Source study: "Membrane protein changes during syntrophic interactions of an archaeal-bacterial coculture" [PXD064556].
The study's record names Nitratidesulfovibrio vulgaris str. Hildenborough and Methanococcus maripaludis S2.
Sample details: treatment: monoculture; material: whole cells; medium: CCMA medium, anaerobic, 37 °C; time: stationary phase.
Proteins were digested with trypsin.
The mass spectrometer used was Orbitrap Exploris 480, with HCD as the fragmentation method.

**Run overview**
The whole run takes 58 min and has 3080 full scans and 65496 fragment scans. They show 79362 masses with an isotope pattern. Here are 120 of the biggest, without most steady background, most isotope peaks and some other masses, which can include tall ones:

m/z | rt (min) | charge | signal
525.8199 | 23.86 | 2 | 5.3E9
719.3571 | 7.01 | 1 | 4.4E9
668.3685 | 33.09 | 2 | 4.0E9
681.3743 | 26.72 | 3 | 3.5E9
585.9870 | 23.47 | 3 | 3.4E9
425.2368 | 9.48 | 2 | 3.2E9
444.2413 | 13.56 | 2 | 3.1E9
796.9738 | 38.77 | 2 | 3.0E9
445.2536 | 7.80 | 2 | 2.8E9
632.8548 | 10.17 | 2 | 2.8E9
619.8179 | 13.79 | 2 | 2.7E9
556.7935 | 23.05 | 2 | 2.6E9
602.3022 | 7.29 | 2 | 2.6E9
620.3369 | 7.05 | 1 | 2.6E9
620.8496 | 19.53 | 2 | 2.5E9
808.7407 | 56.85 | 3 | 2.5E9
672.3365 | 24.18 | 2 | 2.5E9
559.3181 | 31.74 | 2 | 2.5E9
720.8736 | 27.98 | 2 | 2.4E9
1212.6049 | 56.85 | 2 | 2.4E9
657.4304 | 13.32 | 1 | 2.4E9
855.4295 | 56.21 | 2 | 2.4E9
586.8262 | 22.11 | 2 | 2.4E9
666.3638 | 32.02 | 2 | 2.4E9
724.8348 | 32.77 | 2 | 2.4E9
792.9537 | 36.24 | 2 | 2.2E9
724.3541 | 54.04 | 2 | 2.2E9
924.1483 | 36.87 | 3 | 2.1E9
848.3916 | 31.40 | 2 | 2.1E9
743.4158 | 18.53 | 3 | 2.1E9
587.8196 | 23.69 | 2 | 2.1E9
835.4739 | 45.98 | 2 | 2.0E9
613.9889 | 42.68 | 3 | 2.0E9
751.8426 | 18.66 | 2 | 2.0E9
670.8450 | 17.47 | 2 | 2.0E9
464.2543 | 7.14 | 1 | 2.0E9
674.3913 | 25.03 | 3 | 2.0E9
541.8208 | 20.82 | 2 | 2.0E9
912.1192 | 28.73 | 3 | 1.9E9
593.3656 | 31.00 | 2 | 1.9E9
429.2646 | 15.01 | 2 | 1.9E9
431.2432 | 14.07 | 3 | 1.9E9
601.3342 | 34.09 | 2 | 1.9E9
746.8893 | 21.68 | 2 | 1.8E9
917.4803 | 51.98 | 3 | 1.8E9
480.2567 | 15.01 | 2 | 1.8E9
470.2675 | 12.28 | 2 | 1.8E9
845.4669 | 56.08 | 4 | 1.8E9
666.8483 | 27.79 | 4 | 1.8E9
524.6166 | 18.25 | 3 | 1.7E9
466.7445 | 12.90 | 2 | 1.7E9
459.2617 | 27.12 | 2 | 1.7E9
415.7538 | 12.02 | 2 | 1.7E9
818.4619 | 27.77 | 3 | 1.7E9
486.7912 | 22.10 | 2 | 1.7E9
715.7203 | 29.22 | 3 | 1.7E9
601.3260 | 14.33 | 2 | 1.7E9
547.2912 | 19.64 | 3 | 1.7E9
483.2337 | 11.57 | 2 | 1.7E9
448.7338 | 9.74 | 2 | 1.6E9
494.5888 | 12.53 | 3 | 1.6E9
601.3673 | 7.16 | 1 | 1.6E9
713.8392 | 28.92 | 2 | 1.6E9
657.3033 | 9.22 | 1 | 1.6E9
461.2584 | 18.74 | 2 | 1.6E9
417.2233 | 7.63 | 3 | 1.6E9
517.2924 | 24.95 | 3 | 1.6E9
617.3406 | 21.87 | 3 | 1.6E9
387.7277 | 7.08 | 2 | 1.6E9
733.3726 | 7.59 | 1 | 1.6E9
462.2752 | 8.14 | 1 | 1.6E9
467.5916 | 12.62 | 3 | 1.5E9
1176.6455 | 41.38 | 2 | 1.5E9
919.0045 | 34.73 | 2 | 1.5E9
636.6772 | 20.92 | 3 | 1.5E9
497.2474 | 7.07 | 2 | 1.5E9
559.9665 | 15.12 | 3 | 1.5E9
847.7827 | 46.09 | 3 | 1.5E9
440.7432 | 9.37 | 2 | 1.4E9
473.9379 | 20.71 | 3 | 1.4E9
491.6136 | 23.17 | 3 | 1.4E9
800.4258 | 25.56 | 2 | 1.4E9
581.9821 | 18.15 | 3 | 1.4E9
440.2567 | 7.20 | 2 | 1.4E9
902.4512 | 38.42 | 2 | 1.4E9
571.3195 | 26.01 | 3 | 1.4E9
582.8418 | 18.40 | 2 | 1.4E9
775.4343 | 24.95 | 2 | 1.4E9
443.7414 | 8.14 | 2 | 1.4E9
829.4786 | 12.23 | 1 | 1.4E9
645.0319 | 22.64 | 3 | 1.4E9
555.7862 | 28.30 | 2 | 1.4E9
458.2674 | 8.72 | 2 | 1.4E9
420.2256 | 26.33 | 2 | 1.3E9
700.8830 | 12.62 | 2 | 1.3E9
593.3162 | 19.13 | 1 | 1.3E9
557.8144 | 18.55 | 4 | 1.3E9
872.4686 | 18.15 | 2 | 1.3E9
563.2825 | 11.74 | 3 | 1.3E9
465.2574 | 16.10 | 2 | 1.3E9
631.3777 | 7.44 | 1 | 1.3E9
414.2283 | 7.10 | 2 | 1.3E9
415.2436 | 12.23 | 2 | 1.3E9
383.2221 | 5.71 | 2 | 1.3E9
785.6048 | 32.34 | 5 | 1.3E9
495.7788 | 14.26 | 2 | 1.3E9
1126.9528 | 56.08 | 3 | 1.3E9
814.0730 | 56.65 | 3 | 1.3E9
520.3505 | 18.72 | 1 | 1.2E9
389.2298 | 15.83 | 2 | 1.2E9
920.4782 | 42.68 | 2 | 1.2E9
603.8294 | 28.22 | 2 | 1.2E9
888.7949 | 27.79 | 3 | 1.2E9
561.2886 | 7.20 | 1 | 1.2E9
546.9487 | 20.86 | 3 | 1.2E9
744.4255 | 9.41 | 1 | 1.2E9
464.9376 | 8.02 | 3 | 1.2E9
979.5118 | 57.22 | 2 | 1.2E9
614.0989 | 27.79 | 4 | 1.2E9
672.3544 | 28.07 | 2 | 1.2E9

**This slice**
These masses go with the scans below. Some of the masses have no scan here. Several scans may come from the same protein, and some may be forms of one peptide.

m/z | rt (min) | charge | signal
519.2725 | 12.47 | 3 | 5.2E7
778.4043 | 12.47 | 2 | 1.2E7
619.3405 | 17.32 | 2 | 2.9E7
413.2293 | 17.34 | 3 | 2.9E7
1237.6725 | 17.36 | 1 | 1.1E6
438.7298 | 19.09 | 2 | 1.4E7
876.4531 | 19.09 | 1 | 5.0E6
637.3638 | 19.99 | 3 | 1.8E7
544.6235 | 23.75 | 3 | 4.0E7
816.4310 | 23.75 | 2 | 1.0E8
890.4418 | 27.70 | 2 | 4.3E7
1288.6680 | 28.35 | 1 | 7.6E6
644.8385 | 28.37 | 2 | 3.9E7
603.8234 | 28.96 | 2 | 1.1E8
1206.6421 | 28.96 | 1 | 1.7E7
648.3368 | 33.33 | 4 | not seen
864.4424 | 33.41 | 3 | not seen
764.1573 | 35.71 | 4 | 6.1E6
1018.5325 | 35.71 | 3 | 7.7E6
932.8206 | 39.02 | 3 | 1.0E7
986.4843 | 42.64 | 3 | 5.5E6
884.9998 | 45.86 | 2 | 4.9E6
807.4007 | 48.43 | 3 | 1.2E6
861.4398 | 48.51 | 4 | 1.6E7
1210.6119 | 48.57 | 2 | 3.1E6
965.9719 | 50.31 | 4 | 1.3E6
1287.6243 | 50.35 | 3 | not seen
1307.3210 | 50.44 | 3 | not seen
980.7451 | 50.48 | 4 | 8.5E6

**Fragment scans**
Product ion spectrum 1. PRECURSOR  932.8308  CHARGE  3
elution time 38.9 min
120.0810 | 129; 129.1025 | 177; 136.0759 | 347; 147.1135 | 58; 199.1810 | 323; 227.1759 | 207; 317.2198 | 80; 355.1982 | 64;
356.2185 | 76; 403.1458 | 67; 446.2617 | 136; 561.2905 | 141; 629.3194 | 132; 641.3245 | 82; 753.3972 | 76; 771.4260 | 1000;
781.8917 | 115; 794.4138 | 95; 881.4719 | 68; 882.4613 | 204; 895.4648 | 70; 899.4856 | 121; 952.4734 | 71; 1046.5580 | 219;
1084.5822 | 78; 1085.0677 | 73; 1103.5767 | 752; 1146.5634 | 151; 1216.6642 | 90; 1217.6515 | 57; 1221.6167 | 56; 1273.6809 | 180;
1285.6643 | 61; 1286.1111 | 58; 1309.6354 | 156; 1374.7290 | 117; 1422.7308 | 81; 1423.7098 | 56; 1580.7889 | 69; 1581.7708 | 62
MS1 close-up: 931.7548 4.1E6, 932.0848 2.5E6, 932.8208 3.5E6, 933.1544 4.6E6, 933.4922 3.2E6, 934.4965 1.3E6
Interpreted peaks:
y1: 147.1135
y3: 317.2198
y4: 446.2617
y5: 561.2905
y7: 771.4260
y8: 899.4856
y9: 1046.5580
y10: 1103.5767
y11: 1216.6642
y12: 1273.6809
y13: 1374.7290
b2: 227.1759
b3: 356.2185
b6: 629.3194
b10: 1146.5634
b11: 1309.6354
b12: 1422.7308
b14: 1580.7889
y1-H2O: 129.1025
y8-H2O: 881.4719
y8-NH3: 882.4613
b14-H2O++: 781.8917
a2: 199.1810
int. PEK: 355.1982
int. ESAD: 403.1458
int. PEKYYL: 794.4138
imm F: 120.0810
imm Y: 136.0759
Possible sequences:
* LIESADPEKYYLTGIGFQPIDEGLK	strong, 90%

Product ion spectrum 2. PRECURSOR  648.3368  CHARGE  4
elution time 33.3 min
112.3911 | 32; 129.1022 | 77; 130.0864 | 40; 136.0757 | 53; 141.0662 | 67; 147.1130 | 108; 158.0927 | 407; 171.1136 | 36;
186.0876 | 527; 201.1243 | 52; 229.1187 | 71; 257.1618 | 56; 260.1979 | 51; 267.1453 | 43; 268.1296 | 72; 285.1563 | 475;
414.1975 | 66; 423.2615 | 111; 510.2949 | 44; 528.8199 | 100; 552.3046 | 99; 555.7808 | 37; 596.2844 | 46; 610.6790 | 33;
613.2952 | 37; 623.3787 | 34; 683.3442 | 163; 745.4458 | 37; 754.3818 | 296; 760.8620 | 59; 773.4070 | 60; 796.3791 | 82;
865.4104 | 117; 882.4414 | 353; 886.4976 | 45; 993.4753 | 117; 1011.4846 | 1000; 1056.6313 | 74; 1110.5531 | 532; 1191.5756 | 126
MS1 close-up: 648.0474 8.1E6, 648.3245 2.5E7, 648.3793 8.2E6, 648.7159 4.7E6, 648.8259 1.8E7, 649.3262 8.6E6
Interpreted peaks:
y1: 147.1130
y4: 510.2949
y5: 623.3787
y13++: 754.3818
b14++: 760.8620
b15++: 796.3791
y1-H2O: 129.1022
y1-NH3: 130.0864
imm Y: 136.0757
Possible sequences:
* TEVDHIIGFAHNDAAVNYIVTYK	strong, 90%
Looks chimeric with: NAVEQAMEYIK (2+), giving b2 186.0876, y2 260.1979, b3 285.1563, b4 414.1975, y3 423.2615, y4 552.3046, b6 613.2952, y5 683.3442, y7 882.4414, y8 1011.4846, y9 1110.5531

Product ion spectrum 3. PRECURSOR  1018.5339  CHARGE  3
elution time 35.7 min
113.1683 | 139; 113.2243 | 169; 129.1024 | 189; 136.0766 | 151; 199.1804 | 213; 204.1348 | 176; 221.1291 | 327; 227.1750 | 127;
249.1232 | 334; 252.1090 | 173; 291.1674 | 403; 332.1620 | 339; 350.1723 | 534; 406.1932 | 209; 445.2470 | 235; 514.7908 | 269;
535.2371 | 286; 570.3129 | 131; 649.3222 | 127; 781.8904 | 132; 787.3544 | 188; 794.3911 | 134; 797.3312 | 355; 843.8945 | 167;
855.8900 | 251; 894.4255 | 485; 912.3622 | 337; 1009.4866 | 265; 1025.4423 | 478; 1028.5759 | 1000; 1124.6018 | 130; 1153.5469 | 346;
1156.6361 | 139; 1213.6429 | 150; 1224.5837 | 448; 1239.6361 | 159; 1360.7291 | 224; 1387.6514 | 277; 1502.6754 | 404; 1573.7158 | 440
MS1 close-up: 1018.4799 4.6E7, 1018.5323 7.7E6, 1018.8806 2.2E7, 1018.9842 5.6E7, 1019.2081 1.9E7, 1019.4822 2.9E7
Interpreted peaks:
y9: 1028.5759
y9++: 514.7908
y10: 1156.6361
y12: 1360.7291
b2: 227.1750
y10-NH3++: 570.3129
b14-H2O++: 781.8904
a2: 199.1804
imm Y: 136.0766
Possible sequences:
* LIESADPEKYYLTGIGFQPIDEGLKTR	weak, 60%
Looks chimeric with: TFTIADYAKLDFDEDSGK (2+), giving y2 204.1348, b2 249.1232, y3 291.1674, b3 350.1723, y4 406.1932, y5 535.2371, b6 649.3222, y7 797.3312, y8 912.3622, y9 1025.4423, b10 1124.6018, y10 1153.5469, y11 1224.5837, b11 1239.6361, y13 1502.6754, y14 1573.7158

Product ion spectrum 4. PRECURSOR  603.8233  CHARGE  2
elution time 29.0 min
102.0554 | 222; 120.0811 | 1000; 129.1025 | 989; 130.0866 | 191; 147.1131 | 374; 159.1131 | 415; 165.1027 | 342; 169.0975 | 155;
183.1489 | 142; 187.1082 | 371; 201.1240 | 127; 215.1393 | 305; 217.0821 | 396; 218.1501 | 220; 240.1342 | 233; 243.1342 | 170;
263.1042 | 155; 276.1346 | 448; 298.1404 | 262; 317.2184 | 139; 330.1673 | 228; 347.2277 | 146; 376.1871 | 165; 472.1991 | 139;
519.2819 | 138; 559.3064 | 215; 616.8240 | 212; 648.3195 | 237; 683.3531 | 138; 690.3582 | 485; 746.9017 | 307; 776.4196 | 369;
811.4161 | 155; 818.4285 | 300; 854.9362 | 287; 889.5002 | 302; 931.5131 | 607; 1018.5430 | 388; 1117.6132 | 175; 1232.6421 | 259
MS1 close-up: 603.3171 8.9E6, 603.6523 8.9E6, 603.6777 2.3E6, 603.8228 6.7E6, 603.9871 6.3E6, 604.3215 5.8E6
Interpreted peaks:
y1: 147.1131
y3: 347.2277
y7: 818.4285
y8: 931.5131
b2: 276.1346
y1-H2O: 129.1025
y1-NH3: 130.0866
imm E: 102.0554
imm F: 120.0811
Possible sequences:
* FQINDEILSK	strong, 90%
Looks chimeric with: VSEIFDVELKESDVAK (3+), giving b2 187.1082, y2 218.1501, y3 317.2184, y5 519.2819, y6 648.3195, y7 776.4196, y8 889.5002, y9 1018.5430, y10 1117.6132, y11 1232.6421

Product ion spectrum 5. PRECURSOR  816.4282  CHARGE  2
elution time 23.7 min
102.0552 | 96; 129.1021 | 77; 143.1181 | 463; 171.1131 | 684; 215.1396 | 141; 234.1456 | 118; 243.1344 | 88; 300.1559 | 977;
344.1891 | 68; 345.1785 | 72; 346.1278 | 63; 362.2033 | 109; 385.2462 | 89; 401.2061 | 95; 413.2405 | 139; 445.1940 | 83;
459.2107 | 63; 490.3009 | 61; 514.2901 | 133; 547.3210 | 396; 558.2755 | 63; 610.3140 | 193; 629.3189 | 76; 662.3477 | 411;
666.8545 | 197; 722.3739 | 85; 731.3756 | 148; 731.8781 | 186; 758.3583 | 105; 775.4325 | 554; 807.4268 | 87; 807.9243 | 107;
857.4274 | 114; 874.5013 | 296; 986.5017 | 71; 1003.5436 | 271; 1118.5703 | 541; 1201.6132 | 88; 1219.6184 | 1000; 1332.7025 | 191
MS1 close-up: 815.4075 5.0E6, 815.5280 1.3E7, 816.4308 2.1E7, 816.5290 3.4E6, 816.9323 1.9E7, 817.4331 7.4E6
Interpreted peaks:
y2: 234.1456
y3: 362.2033
y4: 490.3009
y5: 547.3210
y6: 662.3477
y7: 775.4325
y8: 874.5013
y9: 1003.5436
y10: 1118.5703
y11: 1219.6184
y11++: 610.3140
y12: 1332.7025
y12++: 666.8545
y13++: 731.3756
b2: 171.1131
b3: 300.1559
b4: 413.2405
b5: 514.2901
b6: 629.3189
b7: 758.3583
b8: 857.4274
y1-H2O: 129.1021
y3-NH3: 345.1785
y11-H2O: 1201.6132
y13-H2O++: 722.3739
a2: 143.1181
a4: 385.2462
parent-H2O++: 807.4268
parent-NH3++: 807.9243
int. IT: 215.1396
int. LE: 243.1344
int. TDE: 346.1278
int. TDEV: 445.1940
int. EITD: 459.2107
imm E: 102.0552
y13++ isotope: 731.8781
Possible sequences:
* GLEITDEVIDGKQSK	very strong, 99%

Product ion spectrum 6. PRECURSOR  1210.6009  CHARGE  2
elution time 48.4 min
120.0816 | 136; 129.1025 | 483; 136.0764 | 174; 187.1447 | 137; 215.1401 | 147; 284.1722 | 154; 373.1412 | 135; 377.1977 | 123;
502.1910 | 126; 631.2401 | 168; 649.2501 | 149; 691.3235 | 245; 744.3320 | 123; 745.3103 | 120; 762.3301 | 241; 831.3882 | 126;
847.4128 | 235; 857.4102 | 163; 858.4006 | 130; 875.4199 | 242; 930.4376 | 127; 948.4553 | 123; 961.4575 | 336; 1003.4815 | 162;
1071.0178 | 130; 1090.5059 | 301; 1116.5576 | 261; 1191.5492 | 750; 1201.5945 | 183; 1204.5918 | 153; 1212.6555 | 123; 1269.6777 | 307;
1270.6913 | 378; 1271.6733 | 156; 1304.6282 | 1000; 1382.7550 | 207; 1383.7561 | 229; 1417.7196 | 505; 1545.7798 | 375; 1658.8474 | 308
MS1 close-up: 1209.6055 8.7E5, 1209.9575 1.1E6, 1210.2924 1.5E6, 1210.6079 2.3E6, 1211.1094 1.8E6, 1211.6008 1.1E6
Interpreted peaks:
y3: 377.1977
y6: 691.3235
y8: 847.4128
y9: 961.4575
y10: 1090.5059
y11: 1191.5492
y12: 1304.6282
y13: 1417.7196
y14: 1545.7798
b5: 649.2501
b6: 762.3301
b7: 875.4199
b8: 1003.4815
b9: 1116.5576
b4-H2O: 502.1910
b5-H2O: 631.2401
b6-NH3: 745.3103
b7-H2O: 857.4102
b7-NH3: 858.4006
parent-H2O++: 1201.5945
int. LT-CO: 187.1447
int. LT: 215.1401
imm F: 120.0816
Possible sequences:
* EFNEELLQILTENGVNAEMAR	very strong, 99%

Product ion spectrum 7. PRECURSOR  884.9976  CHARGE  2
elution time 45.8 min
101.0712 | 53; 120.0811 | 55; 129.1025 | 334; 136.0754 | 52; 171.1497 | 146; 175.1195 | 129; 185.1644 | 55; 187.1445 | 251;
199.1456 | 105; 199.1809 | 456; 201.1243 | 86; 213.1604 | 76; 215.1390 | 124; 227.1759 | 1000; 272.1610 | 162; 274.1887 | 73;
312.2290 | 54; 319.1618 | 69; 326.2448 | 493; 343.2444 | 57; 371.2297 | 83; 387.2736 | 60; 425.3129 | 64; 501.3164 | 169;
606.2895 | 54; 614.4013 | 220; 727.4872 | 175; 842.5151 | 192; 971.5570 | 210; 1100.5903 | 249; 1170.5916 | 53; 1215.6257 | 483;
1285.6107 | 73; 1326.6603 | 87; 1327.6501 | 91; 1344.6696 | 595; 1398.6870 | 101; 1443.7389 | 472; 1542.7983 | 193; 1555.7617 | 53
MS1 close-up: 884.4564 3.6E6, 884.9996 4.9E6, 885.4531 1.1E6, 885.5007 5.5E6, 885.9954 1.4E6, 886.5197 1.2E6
Interpreted peaks:
y1: 175.1195
y2: 274.1887
y3: 387.2736
y4: 501.3164
y5: 614.4013
y6: 727.4872
y7: 842.5151
y8: 971.5570
y9: 1100.5903
y10: 1215.6257
y11: 1344.6696
y12: 1443.7389
y13: 1542.7983
b2: 227.1759
b3: 326.2448
b4: 425.3129
y11-H2O: 1326.6603
y11-NH3: 1327.6501
a2: 199.1809
int. VV-CO: 171.1497
int. LV-CO: 185.1644
int. VV: 199.1456
int. LV: 213.1604
int. LVV: 312.2290
Possible sequences:
* ILVVEDEEDILNLVR	strong, 90%

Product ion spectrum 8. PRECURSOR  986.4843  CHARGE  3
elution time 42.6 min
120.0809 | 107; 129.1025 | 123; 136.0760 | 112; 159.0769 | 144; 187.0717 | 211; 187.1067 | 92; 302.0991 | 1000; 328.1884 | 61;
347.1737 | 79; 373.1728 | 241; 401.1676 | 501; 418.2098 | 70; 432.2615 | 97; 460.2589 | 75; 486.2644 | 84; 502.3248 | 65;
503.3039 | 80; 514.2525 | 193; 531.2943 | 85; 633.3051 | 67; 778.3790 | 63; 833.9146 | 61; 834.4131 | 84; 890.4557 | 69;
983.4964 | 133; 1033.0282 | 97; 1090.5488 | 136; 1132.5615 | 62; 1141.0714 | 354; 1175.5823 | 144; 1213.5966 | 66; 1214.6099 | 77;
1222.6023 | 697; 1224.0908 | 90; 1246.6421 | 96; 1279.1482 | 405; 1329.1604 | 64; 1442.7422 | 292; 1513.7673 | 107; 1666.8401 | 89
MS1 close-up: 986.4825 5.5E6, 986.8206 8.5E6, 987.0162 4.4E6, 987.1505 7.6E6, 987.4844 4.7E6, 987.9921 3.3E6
Interpreted peaks:
y4: 502.3248
y14++: 833.9146
y15++: 890.4557
y16++: 983.4964
y17++: 1033.0282
y18++: 1090.5488
y19++: 1141.0714
y20++: 1222.6023
y21++: 1279.1482
b2: 187.0717
b3: 302.0991
b4: 401.1676
b5: 514.2525
y1-H2O: 129.1025
y19-NH3++: 1132.5615
y20-H2O++: 1213.5966
a2: 159.0769
a4: 373.1728
int. DVL: 328.1884
imm Y: 136.0760
y14++ isotope: 834.4131
Possible sequences:
* DADVLYTDVWISMSDKNKQMDEILK	strong, 90%

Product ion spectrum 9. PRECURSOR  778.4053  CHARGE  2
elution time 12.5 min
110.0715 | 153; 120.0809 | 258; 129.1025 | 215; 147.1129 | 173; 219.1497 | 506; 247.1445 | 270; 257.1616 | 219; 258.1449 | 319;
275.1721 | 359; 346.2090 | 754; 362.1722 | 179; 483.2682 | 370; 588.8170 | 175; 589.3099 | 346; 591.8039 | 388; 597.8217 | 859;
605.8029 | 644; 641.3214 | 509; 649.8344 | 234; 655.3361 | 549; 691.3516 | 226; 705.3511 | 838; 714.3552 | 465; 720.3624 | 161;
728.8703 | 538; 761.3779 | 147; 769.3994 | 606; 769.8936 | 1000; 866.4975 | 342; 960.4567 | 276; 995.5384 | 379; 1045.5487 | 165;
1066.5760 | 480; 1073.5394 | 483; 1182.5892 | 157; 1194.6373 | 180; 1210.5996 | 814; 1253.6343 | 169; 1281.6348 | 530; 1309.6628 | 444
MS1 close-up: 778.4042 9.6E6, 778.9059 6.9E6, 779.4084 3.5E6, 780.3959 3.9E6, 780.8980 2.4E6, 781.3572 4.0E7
Interpreted peaks:
y1: 147.1129
y2: 275.1721
y3: 346.2090
y4: 483.2682
y7: 866.4975
y8: 995.5384
y9: 1066.5760
y10: 1194.6373
y10++: 597.8217
y11: 1309.6628
y11++: 655.3361
y12++: 728.8703
b2: 247.1445
b3: 362.1722
b8: 960.4567
b9: 1073.5394
b10: 1210.5996
b10++: 605.8029
b11: 1281.6348
b11++: 641.3214
b12++: 705.3511
y1-H2O: 129.1025
y2-H2O: 257.1616
y2-NH3: 258.1449
y10-H2O++: 588.8170
y10-NH3++: 589.3099
y12-NH3++: 720.3624
a2: 219.1497
a9: 1045.5487
a11: 1253.6343
parent-H2O++: 769.3994
parent-NH3++: 769.8936
imm H: 110.0715
imm F: 120.0809
Possible sequences:
* VFDQAENRLHAQK	very strong, 99%

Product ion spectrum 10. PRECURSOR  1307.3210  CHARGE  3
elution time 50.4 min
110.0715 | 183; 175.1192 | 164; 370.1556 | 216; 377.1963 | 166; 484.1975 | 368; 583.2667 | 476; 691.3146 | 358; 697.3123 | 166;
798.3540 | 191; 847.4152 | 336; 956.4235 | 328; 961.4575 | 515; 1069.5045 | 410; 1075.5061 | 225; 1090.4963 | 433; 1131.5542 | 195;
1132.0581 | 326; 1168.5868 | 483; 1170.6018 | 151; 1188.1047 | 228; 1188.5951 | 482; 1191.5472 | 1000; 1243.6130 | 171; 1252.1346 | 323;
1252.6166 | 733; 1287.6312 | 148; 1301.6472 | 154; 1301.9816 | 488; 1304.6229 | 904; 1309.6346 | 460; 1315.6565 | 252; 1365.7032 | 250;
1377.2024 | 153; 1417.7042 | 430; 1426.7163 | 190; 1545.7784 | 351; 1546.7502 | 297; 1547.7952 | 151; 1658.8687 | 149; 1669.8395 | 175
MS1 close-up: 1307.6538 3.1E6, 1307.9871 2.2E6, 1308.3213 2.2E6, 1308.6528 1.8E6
Against scan 6, the neutral mass is about 1499.75 Da heavier. Recurring here: scan 6's y6, y8, y9, y10, y11, y12, y13 and y14.
Interpreted peaks:
y1: 175.1192
y3: 377.1963
y6: 691.3146
y8: 847.4152
y9: 961.4575
y10: 1090.4963
y11: 1191.5472
y12: 1304.6229
y13: 1417.7042
y14: 1545.7784
y15: 1658.8687
b3: 370.1556
b4: 484.1975
b5: 583.2667
b6: 697.3123
b7: 798.3540
b9: 956.4235
b10: 1069.5045
b11: 1168.5868
b12: 1315.6565
b20++: 1131.5542
b21++: 1188.1047
b22++: 1252.1346
b22-NH3++: 1243.6130
parent-NH3+++: 1301.6472
imm H: 110.0715
b20++ isotope: 1132.0581
parent-NH3+++ isotope: 1301.9816
Possible sequences:
* MTHNVNTSAIVFGKEFNEELLQILTENGVNAEMAR	very strong, 99%

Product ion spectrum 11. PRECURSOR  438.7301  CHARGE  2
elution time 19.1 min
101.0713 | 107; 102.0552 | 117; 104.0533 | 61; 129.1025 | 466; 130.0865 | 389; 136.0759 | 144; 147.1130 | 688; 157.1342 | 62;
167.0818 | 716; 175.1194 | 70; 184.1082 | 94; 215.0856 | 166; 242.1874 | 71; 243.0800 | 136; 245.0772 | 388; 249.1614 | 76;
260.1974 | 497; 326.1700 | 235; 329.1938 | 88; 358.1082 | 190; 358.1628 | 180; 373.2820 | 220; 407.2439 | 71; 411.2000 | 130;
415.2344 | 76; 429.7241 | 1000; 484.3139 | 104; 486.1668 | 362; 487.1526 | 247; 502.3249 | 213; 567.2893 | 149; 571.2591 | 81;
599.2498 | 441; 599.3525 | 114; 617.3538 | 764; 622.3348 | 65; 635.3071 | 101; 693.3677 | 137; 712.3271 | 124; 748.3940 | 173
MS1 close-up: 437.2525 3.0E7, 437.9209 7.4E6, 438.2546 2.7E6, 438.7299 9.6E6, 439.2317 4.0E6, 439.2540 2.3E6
Interpreted peaks:
y1: 147.1130
y2: 260.1974
y3: 373.2820
y4: 502.3249
y5: 617.3538
y6: 748.3940
y1-H2O: 129.1025
y1-NH3: 130.0865
y2-H2O: 242.1874
y4-H2O: 484.3139
b2-NH3: 243.0800
b3-NH3: 358.1082
b4-H2O: 486.1668
b4-NH3: 487.1526
b5-H2O: 599.2498
a1: 101.0713
parent-H2O++: 429.7241
int. DE: 245.0772
int. DEI: 358.1628
imm E: 102.0552
imm M: 104.0533
Possible sequences:
* QMDEILK	very strong, 99%

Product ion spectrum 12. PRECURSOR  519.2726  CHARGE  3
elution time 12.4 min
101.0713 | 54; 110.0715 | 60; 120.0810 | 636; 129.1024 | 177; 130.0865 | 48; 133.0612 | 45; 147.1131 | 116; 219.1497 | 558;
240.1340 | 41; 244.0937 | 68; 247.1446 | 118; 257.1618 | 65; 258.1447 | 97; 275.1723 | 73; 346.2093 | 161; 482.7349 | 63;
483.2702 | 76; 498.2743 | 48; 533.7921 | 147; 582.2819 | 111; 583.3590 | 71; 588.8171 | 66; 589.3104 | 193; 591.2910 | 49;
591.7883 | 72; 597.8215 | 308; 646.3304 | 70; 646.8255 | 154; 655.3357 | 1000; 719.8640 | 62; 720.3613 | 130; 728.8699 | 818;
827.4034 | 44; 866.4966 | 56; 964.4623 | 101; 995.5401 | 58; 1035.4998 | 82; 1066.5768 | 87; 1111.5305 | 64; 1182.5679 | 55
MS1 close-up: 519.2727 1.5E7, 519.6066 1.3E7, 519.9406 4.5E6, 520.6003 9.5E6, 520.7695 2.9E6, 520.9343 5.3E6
The same neutral mass as scan 9, in a different charge state and at about the same time. The peaks in common include that scan's y3, y4, y7, y8, y9, y10++, y11++ and y12++.
Interpreted peaks:
y1: 147.1131
y2: 275.1723
y3: 346.2093
y4: 483.2702
y7: 866.4966
y8: 995.5401
y8++: 498.2743
y9: 1066.5768
y9++: 533.7921
y10++: 597.8215
y11++: 655.3357
y12++: 728.8699
b2: 247.1446
y1-H2O: 129.1024
y1-NH3: 130.0865
y2-H2O: 257.1618
y2-NH3: 258.1447
y10-H2O++: 588.8171
y10-NH3++: 589.3104
y11-H2O++: 646.3304
y11-NH3++: 646.8255
y12-H2O++: 719.8640
y12-NH3++: 720.3613
a2: 219.1497
int. DQ: 244.0937
imm Q: 101.0713
imm H: 110.0715
imm F: 120.0810
Possible sequences:
* VFDQAENRLHAQK	very strong, 99%

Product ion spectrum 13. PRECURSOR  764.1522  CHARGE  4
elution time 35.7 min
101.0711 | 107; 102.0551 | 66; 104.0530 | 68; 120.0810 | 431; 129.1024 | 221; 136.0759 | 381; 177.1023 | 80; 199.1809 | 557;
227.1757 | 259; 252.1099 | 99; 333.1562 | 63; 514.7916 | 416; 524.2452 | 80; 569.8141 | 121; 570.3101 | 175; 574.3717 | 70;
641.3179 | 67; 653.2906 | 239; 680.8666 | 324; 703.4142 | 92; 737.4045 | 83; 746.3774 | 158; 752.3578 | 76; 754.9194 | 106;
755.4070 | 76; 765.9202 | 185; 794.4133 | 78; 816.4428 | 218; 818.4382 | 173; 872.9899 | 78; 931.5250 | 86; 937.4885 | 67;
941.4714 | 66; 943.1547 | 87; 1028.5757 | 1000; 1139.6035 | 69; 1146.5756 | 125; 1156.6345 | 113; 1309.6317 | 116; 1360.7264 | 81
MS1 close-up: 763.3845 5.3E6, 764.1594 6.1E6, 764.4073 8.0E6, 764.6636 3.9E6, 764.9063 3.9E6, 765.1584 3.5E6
Compared with scan 1, this peptide measures about 257.11 Da heavier. Recurring here: scan 1's b2, b10 and b11.
Interpreted peaks:
y5: 574.3717
y6: 703.4142
y7: 818.4382
y8: 931.5250
y9: 1028.5757
y9++: 514.7916
y10: 1156.6345
y12: 1360.7264
y12++: 680.8666
y13++: 737.4045
y14++: 765.9202
y15++: 816.4428
y16++: 872.9899
y25+++: 943.1547
b2: 227.1757
b10: 1146.5756
b11: 1309.6317
y10-NH3: 1139.6035
y10-H2O++: 569.8141
y10-NH3++: 570.3101
a2: 199.1809
int. GFQ: 333.1562
int. PEKYYL: 794.4133
imm Q: 101.0711
imm E: 102.0551
imm F: 120.0810
imm Y: 136.0759
Possible sequences:
* LIESADPEKYYLTGIGFQPIDEGLKTR	very strong, 99%

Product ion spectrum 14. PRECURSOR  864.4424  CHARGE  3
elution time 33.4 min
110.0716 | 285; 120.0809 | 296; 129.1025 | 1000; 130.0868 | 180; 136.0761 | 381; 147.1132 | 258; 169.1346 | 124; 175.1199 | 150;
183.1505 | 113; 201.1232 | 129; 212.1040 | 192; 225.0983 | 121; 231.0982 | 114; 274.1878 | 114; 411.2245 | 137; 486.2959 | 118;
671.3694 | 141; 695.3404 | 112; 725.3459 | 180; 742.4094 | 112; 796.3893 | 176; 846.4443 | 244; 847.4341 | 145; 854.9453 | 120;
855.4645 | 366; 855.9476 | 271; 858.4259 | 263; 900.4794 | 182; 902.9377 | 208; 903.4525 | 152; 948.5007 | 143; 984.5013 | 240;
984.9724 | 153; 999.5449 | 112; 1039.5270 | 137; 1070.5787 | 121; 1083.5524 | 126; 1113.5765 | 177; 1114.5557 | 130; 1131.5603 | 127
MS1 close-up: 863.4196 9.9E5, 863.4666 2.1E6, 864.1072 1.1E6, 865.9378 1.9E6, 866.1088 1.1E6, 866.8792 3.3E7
Interpreted peaks:
y1: 147.1132
y3: 411.2245
y7: 900.4794
y8: 999.5449
y9: 1070.5787
y17++: 948.5007
b2: 231.0982
b6: 695.3404
b10: 1083.5524
b13++: 725.3459
b15++: 796.3893
b17++: 902.9377
y1-H2O: 129.1025
y1-NH3: 130.0868
b8-H2O: 847.4341
parent-NH3+++: 858.4259
int. VT: 201.1232
imm H: 110.0716
imm F: 120.0809
imm Y: 136.0761
Possible sequences:
* TEVDHIIGFAHNDAAVNYIVTYK with an M+1 precursor	strong, 90%

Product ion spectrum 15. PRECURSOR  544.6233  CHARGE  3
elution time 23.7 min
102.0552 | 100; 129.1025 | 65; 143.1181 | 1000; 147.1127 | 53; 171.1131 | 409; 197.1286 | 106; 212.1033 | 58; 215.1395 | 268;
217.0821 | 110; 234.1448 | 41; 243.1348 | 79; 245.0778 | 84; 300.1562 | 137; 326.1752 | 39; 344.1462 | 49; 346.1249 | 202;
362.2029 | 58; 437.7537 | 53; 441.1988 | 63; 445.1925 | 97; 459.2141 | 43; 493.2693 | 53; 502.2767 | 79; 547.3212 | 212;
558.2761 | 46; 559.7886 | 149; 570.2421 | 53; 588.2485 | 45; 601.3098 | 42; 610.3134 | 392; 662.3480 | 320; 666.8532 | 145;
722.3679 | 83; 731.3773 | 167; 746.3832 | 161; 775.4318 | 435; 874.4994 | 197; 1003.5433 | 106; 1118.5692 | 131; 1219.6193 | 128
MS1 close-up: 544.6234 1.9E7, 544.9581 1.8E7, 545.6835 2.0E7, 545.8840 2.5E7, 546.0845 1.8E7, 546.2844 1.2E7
The same neutral mass as scan 5, in a different charge state and at about the same time. Recurring here: scan 5's y7, y8, y9, y10, y11, y11++, y12++ and y13++.
Interpreted peaks:
y1: 147.1127
y2: 234.1448
y3: 362.2029
y5: 547.3212
y6: 662.3480
y7: 775.4318
y8: 874.4994
y8++: 437.7537
y9: 1003.5433
y9++: 502.2767
y10: 1118.5692
y10++: 559.7886
y11: 1219.6193
y11++: 610.3134
y12++: 666.8532
y13++: 731.3773
b2: 171.1131
b3: 300.1562
y1-H2O: 129.1025
y9-H2O++: 493.2693
y11-H2O++: 601.3098
y13-H2O++: 722.3679
a2: 143.1181
int. IT-H2O: 197.1286
int. IT: 215.1395
int. TD: 217.0821
int. LE: 243.1348
int. DE: 245.0778
int. DEV: 344.1462
int. TDE: 346.1249
int. TDEV: 445.1925
imm E: 102.0552
Possible sequences:
* GLEITDEVIDGKQSK	very strong, 99%

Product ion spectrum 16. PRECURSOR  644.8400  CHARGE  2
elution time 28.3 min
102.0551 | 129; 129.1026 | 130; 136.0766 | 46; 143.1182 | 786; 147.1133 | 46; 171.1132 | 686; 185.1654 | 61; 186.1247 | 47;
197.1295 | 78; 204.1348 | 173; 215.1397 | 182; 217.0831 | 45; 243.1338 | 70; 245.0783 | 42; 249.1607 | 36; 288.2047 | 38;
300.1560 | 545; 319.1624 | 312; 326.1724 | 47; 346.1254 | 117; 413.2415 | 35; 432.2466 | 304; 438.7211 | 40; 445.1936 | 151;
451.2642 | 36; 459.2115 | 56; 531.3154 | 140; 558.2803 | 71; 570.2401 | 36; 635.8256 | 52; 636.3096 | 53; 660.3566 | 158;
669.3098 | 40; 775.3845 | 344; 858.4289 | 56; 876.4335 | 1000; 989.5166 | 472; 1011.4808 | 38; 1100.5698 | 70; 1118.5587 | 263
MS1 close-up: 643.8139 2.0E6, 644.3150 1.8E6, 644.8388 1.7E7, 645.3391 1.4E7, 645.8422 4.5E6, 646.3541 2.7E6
Against scan 5, the neutral mass is about 343.18 Da lighter. Recurring here: scan 5's b2, b3 and b4. Moved by the same mass: that scan's y6 to 319.1624 (y3 here), y7 to 432.2466 (y4 here), y8 to 531.3154 (y5 here), y9 to 660.3566 (y6 here), y10 to 775.3845 (y7 here).
Interpreted peaks:
y1: 147.1133
y2: 204.1348
y3: 319.1624
y4: 432.2466
y5: 531.3154
y6: 660.3566
y7: 775.3845
y8: 876.4335
y8++: 438.7211
y9: 989.5166
y10: 1118.5587
b2: 171.1132
b3: 300.1560
b4: 413.2415
y1-H2O: 129.1026
y2-H2O: 186.1247
y8-H2O: 858.4289
a2: 143.1182
parent-H2O++: 635.8256
int. IT-H2O: 197.1295
int. IT: 215.1397
int. TD: 217.0831
int. LE: 243.1338
int. DE: 245.0783
int. TDE: 346.1254
int. TDEV: 445.1936
int. EITD: 459.2115
imm E: 102.0551
Possible sequences:
* GLEITDEVIDGK	very strong, 99%

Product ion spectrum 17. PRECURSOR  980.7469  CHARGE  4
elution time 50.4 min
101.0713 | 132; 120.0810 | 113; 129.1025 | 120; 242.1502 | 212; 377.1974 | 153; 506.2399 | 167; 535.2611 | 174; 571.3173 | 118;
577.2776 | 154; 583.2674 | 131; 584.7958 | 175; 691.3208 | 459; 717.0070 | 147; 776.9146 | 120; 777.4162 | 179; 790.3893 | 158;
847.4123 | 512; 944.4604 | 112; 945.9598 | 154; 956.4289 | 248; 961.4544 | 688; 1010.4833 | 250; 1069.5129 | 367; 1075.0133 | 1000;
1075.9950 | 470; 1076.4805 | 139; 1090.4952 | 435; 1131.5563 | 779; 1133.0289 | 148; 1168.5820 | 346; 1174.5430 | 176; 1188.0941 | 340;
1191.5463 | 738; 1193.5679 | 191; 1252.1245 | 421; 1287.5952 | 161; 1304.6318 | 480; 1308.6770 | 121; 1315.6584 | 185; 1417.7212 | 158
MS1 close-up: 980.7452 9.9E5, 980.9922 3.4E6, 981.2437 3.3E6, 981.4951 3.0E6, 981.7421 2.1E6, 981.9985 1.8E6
Same neutral mass as scan 10, in a different charge state and at about the same time. Recurring here: scan 10's y3, y6, y8, y9, y10, y11, y12 and y13.
Interpreted peaks:
y3: 377.1974
y4: 506.2399
y5: 577.2776
y6: 691.3208
y7: 790.3893
y8: 847.4123
y9: 961.4544
y10: 1090.4952
y11: 1191.5463
y12: 1304.6318
y13: 1417.7212
b5: 583.2674
b9: 956.4289
b10: 1069.5129
b10++: 535.2611
b11: 1168.5820
b11++: 584.7958
b12: 1315.6584
b17++: 945.9598
b18++: 1010.4833
b19++: 1075.0133
b19+++: 717.0070
b20++: 1131.5563
b21++: 1188.0941
b22++: 1252.1245
y12-NH3: 1287.5952
int. LQ: 242.1502
imm Q: 101.0713
imm F: 120.0810
Possible sequences:
* MTHNVNTSAIVFGKEFNEELLQILTENGVNAEMAR	very strong, 99%

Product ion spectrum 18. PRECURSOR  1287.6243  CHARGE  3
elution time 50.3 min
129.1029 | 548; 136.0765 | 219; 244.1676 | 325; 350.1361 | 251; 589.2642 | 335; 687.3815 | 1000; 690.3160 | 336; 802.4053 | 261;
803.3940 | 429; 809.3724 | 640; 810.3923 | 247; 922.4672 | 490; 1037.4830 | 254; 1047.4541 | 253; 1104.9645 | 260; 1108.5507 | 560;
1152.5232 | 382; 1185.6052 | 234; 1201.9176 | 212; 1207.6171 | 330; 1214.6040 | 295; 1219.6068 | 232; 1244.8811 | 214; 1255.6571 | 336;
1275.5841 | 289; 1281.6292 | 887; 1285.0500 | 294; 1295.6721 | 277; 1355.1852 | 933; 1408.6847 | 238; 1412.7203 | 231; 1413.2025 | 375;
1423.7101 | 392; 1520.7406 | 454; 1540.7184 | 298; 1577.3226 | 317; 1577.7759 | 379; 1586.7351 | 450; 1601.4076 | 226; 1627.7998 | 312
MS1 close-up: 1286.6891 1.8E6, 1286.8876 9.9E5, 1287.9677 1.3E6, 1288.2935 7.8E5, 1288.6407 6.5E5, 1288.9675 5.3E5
Interpreted peaks:
y7: 809.3724
y9: 1108.5507
y10: 1207.6171
y12: 1423.7101
y13: 1586.7351
y21++: 1185.6052
y24++: 1355.1852
y25++: 1412.7203
y27++: 1520.7406
y29++: 1627.7998
b3: 350.1361
b9: 922.4672
b10: 1037.4830
b11: 1152.5232
b23++: 1219.6068
y1-H2O: 129.1029
b6-H2O: 589.2642
b7-H2O: 690.3160
b8-H2O: 803.3940
parent-H2O+++: 1281.6292
imm Y: 136.0765
Possible sequences:
* YGEGSLTLTDDPEIAAKDADVLYTDVWISMSDKNK	strong, 90%

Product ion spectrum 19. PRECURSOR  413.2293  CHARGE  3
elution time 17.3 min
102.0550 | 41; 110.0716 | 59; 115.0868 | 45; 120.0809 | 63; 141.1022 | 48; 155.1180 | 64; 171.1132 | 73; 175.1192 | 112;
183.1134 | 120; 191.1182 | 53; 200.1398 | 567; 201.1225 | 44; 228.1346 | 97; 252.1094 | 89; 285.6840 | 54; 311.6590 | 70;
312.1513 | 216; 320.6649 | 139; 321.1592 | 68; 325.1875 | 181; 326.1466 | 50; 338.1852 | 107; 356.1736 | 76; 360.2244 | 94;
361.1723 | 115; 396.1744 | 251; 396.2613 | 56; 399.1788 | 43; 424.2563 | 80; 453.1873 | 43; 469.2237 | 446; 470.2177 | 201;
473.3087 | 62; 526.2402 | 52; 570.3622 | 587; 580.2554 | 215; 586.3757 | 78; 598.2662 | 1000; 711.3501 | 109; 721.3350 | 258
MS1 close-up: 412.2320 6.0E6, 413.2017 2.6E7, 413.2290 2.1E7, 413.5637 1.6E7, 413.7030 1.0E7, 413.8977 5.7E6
Interpreted peaks:
y3: 360.2244
y4: 473.3087
y5: 570.3622
y5++: 285.6840
b3: 356.1736
b4: 470.2177
b4-NH3: 453.1873
b6-NH3++: 326.1466
a2: 191.1182
int. PLN: 325.1875
int. FHN: 399.1788
int. PLNV: 424.2563
imm H: 110.0716
imm F: 120.0809
Possible sequences:
* AFHNPTPLNVK	very strong, 99%

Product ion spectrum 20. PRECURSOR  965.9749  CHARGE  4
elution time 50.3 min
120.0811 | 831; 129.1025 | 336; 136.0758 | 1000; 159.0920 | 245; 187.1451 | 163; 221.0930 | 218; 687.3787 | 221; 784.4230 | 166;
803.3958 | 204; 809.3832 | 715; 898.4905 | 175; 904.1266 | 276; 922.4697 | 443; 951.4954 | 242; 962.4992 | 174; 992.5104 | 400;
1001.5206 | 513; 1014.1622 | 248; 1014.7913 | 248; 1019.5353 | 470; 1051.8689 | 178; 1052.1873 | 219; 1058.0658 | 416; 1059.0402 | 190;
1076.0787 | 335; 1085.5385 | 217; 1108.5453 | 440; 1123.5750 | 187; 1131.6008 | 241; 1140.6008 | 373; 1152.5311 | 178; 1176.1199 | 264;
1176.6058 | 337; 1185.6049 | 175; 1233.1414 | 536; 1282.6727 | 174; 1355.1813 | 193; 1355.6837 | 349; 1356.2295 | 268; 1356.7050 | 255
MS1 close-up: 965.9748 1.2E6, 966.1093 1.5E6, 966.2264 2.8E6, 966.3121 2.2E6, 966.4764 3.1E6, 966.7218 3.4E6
The same neutral mass as scan 18, at another charge and at about the same time. Recurring here: that scan's b9, b11, y7, y9, y21++ and y24++.
Interpreted peaks:
y7: 809.3832
y9: 1108.5453
y21++: 1185.6049
y24++: 1355.1813
y27+++: 1014.1622
y28+++: 1051.8689
y29+++: 1085.5385
b2: 221.0930
b9: 922.4697
b11: 1152.5311
y1-H2O: 129.1025
y21-H2O++: 1176.6058
y22-H2O++: 1233.1414
b8-H2O: 803.3958
imm Y: 136.0758
imm W: 159.0920
y24++ isotope: 1355.6837
Possible sequences:
* YGEGSLTLTDDPEIAAKDADVLYTDVWISMSDKNK	strong, 90%

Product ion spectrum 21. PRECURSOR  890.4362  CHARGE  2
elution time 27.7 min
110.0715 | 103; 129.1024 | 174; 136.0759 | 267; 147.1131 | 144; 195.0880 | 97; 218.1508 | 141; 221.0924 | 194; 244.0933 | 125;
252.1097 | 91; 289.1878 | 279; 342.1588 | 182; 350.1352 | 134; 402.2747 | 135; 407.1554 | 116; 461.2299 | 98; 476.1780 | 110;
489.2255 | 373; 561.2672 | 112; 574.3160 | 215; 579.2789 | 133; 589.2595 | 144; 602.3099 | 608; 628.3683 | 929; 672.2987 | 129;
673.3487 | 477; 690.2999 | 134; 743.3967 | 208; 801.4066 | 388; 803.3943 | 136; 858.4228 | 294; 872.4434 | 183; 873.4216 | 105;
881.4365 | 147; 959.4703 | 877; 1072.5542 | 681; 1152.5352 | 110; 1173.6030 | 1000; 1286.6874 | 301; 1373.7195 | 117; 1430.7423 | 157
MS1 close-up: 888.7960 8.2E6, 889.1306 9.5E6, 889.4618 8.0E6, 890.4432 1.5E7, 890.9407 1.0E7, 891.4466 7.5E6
Interpreted peaks:
y1: 147.1131
y2: 218.1508
y3: 289.1878
y4: 402.2747
y6: 628.3683
y7: 743.3967
y8: 858.4228
y9: 959.4703
y10: 1072.5542
y11: 1173.6030
y12: 1286.6874
y13: 1373.7195
y14: 1430.7423
b2: 221.0924
b3: 350.1352
b4: 407.1554
y1-H2O: 129.1024
b5-H2O: 476.1780
b6-H2O: 589.2595
b8-H2O: 803.3943
parent-H2O++: 881.4365
int. GEG: 244.0933
imm Y: 136.0759
Possible sequences:
* YGEGSLTLTDDPEIAAK	very strong, 99%

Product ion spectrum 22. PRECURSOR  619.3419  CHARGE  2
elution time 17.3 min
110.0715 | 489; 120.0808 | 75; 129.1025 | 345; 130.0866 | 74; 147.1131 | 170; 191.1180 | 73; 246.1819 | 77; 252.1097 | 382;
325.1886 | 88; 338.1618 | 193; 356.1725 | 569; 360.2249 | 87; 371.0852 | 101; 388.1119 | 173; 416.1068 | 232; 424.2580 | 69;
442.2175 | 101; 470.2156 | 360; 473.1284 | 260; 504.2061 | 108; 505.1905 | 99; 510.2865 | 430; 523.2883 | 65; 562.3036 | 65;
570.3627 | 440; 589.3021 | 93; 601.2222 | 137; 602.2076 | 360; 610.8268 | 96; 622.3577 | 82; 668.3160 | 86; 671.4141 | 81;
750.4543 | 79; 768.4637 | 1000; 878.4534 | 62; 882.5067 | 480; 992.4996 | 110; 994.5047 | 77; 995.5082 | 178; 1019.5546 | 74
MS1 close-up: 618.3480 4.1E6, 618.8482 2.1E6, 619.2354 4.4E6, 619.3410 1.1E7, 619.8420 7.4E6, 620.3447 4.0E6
Same neutral mass as scan 19, at another charge and at about the same time. Shared peaks include scan 19's b3, b4, y3 and y5.
Interpreted peaks:
y1: 147.1131
y2: 246.1819
y3: 360.2249
y5: 570.3627
y6: 671.4141
y7: 768.4637
y8: 882.5067
y9++: 510.2865
b3: 356.1725
b4: 470.2156
b6: 668.3160
b8: 878.4534
b9: 992.4996
y1-H2O: 129.1025
y1-NH3: 130.0866
y7-H2O: 750.4543
b3-H2O: 338.1618
a2: 191.1180
a4: 442.2175
parent-NH3++: 610.8268
int. HN: 252.1097
int. PLN: 325.1886
int. PLNV: 424.2580
int. PTPLN: 523.2883
int. PTPLNV: 622.3577
imm H: 110.0715
imm F: 120.0808
Possible sequences:
* AFHNPTPLNVK	very strong, 99%

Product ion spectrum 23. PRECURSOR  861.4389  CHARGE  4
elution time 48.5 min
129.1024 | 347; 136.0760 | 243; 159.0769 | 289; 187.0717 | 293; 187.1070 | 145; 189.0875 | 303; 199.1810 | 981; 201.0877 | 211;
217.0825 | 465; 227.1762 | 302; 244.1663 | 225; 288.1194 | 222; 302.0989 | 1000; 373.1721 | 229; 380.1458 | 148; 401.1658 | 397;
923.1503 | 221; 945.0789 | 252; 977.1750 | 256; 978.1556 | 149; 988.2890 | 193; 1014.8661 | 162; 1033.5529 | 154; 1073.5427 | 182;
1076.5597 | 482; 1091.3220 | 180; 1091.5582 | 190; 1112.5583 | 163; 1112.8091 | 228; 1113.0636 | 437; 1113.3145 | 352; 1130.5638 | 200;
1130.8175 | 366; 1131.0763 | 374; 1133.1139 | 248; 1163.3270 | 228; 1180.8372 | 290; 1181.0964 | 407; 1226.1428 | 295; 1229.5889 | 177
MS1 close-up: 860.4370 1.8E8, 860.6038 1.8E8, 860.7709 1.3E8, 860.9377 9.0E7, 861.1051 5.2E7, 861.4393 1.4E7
Relative to scan 8, the neutral mass is about 485.30 Da heavier. The peaks in common include that scan's b2, b3 and b4. Shifted by that mass, divided by the ion's charge: scan 8's y14++ to 1076.5597 (y18++ here), y15++ to 1133.1139 (y19++ here), y16++ to 1226.1428 (y20++ here).
Interpreted peaks:
y2: 244.1663
y18++: 1076.5597
y19++: 1133.1139
y20++: 1226.1428
y24+++: 977.1750
y25+++: 1014.8661
b2: 187.0717
b3: 302.0989
b4: 401.1658
y1-H2O: 129.1024
a2: 159.0769
a4: 373.1721
int. YTD: 380.1458
imm Y: 136.0760
Possible sequences:
* DADVLYTDVWISMSDKNKQMDEILKIFPK	strong, 90%

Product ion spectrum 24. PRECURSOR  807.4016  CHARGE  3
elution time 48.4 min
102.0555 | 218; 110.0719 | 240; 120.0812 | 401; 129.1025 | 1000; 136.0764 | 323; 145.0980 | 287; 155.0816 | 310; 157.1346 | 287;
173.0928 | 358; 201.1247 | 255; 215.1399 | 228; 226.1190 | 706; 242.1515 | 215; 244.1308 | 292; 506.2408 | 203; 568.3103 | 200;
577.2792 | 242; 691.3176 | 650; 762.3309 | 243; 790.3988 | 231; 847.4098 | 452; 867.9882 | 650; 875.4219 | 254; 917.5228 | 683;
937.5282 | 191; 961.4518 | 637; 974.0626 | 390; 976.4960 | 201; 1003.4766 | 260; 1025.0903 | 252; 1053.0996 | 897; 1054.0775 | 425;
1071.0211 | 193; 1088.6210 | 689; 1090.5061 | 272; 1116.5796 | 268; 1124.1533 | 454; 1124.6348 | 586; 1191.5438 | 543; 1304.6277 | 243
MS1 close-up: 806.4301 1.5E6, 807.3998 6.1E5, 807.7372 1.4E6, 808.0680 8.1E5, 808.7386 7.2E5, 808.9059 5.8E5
Same neutral mass as scan 6, in a different charge state and at about the same time. Shared peaks include that scan's b7, b8, y6, y8, y9, y10, y11 and y12.
Interpreted peaks:
y4: 506.2408
y5: 577.2792
y6: 691.3176
y7: 790.3988
y8: 847.4098
y9: 961.4518
y10: 1090.5061
y11: 1191.5438
y12: 1304.6277
b6: 762.3309
b7: 875.4219
b8: 1003.4766
a1: 102.0555
imm F: 120.0812
Possible sequences:
* EFNEELLQILTENGVNAEMAR	very strong, 99%

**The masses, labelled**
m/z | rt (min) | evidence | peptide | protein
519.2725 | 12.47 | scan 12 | VFDQAENRLHAQK | argF
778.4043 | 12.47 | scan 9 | VFDQAENRLHAQK | argF
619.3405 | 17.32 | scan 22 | AFHNPTPLNVK | DUF1890 domain-containing protein (Q6LZC8)
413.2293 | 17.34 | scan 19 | AFHNPTPLNVK | DUF1890 domain-containing protein (Q6LZC8)
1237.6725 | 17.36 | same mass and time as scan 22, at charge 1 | AFHNPTPLNVK | DUF1890 domain-containing protein (Q6LZC8)
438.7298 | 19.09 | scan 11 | QMDEILK | argF
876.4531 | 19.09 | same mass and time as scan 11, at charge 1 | QMDEILK | argF
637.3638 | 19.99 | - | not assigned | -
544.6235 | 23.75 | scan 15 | GLEITDEVIDGKQSK | argF
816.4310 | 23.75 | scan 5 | GLEITDEVIDGKQSK | argF
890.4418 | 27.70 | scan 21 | YGEGSLTLTDDPEIAAK | argF
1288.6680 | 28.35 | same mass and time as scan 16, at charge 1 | GLEITDEVIDGK | argF
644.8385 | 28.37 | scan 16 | GLEITDEVIDGK | argF
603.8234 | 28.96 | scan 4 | FQINDEILSK | argF
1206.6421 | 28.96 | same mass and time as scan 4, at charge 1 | FQINDEILSK | argF
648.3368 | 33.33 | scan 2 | TEVDHIIGFAHNDAAVNYIVTYK | DUF1890 domain-containing protein (Q6LZC8)
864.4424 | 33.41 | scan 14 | TEVDHIIGFAHNDAAVNYIVTYK with an M+1 precursor | DUF1890 domain-containing protein (Q6LZC8)
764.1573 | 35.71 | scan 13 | LIESADPEKYYLTGIGFQPIDEGLKTR | DUF1890 domain-containing protein (Q6LZC8)
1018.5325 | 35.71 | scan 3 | LIESADPEKYYLTGIGFQPIDEGLKTR (uncertain) | DUF1890 domain-containing protein (Q6LZC8), if the peptide is right
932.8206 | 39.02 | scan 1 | LIESADPEKYYLTGIGFQPIDEGLK | DUF1890 domain-containing protein (Q6LZC8)
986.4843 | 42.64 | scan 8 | DADVLYTDVWISMSDKNKQMDEILK | argF
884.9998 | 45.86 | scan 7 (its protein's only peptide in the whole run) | ILVVEDEEDILNLVR | Response regulator receiver (Q6LXP5) (rests on one peptide)
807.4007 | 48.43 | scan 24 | EFNEELLQILTENGVNAEMAR | DUF1890 domain-containing protein (Q6LZC8)
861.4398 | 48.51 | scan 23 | DADVLYTDVWISMSDKNKQMDEILKIFPK | argF
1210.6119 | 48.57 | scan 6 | EFNEELLQILTENGVNAEMAR | DUF1890 domain-containing protein (Q6LZC8)
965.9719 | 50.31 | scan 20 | YGEGSLTLTDDPEIAAKDADVLYTDVWISMSDKNK | argF
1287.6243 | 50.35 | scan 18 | YGEGSLTLTDDPEIAAKDADVLYTDVWISMSDKNK | argF
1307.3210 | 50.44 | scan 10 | MTHNVNTSAIVFGKEFNEELLQILTENGVNAEMAR | DUF1890 domain-containing protein (Q6LZC8)
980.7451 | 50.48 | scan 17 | MTHNVNTSAIVFGKEFNEELLQILTENGVNAEMAR | DUF1890 domain-containing protein (Q6LZC8)

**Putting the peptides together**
- Scans 1, 2, 6, 10, 13, 14, 17, 19, 22 and 24: 6 peptides of DUF1890 domain-containing protein (MMP0701, Q6LZC8). These scans cover residues 44-139 of its 147 residues. Scan 3 may belong here too.
- Scans 4, 5, 8, 9, 11, 12, 15, 16, 18, 20, 21 and 23: 9 peptides of Ornithine carbamoyltransferase (argF, Q6LZS1). These scans cover residues 197-252 and 268-295 of its 304 residues.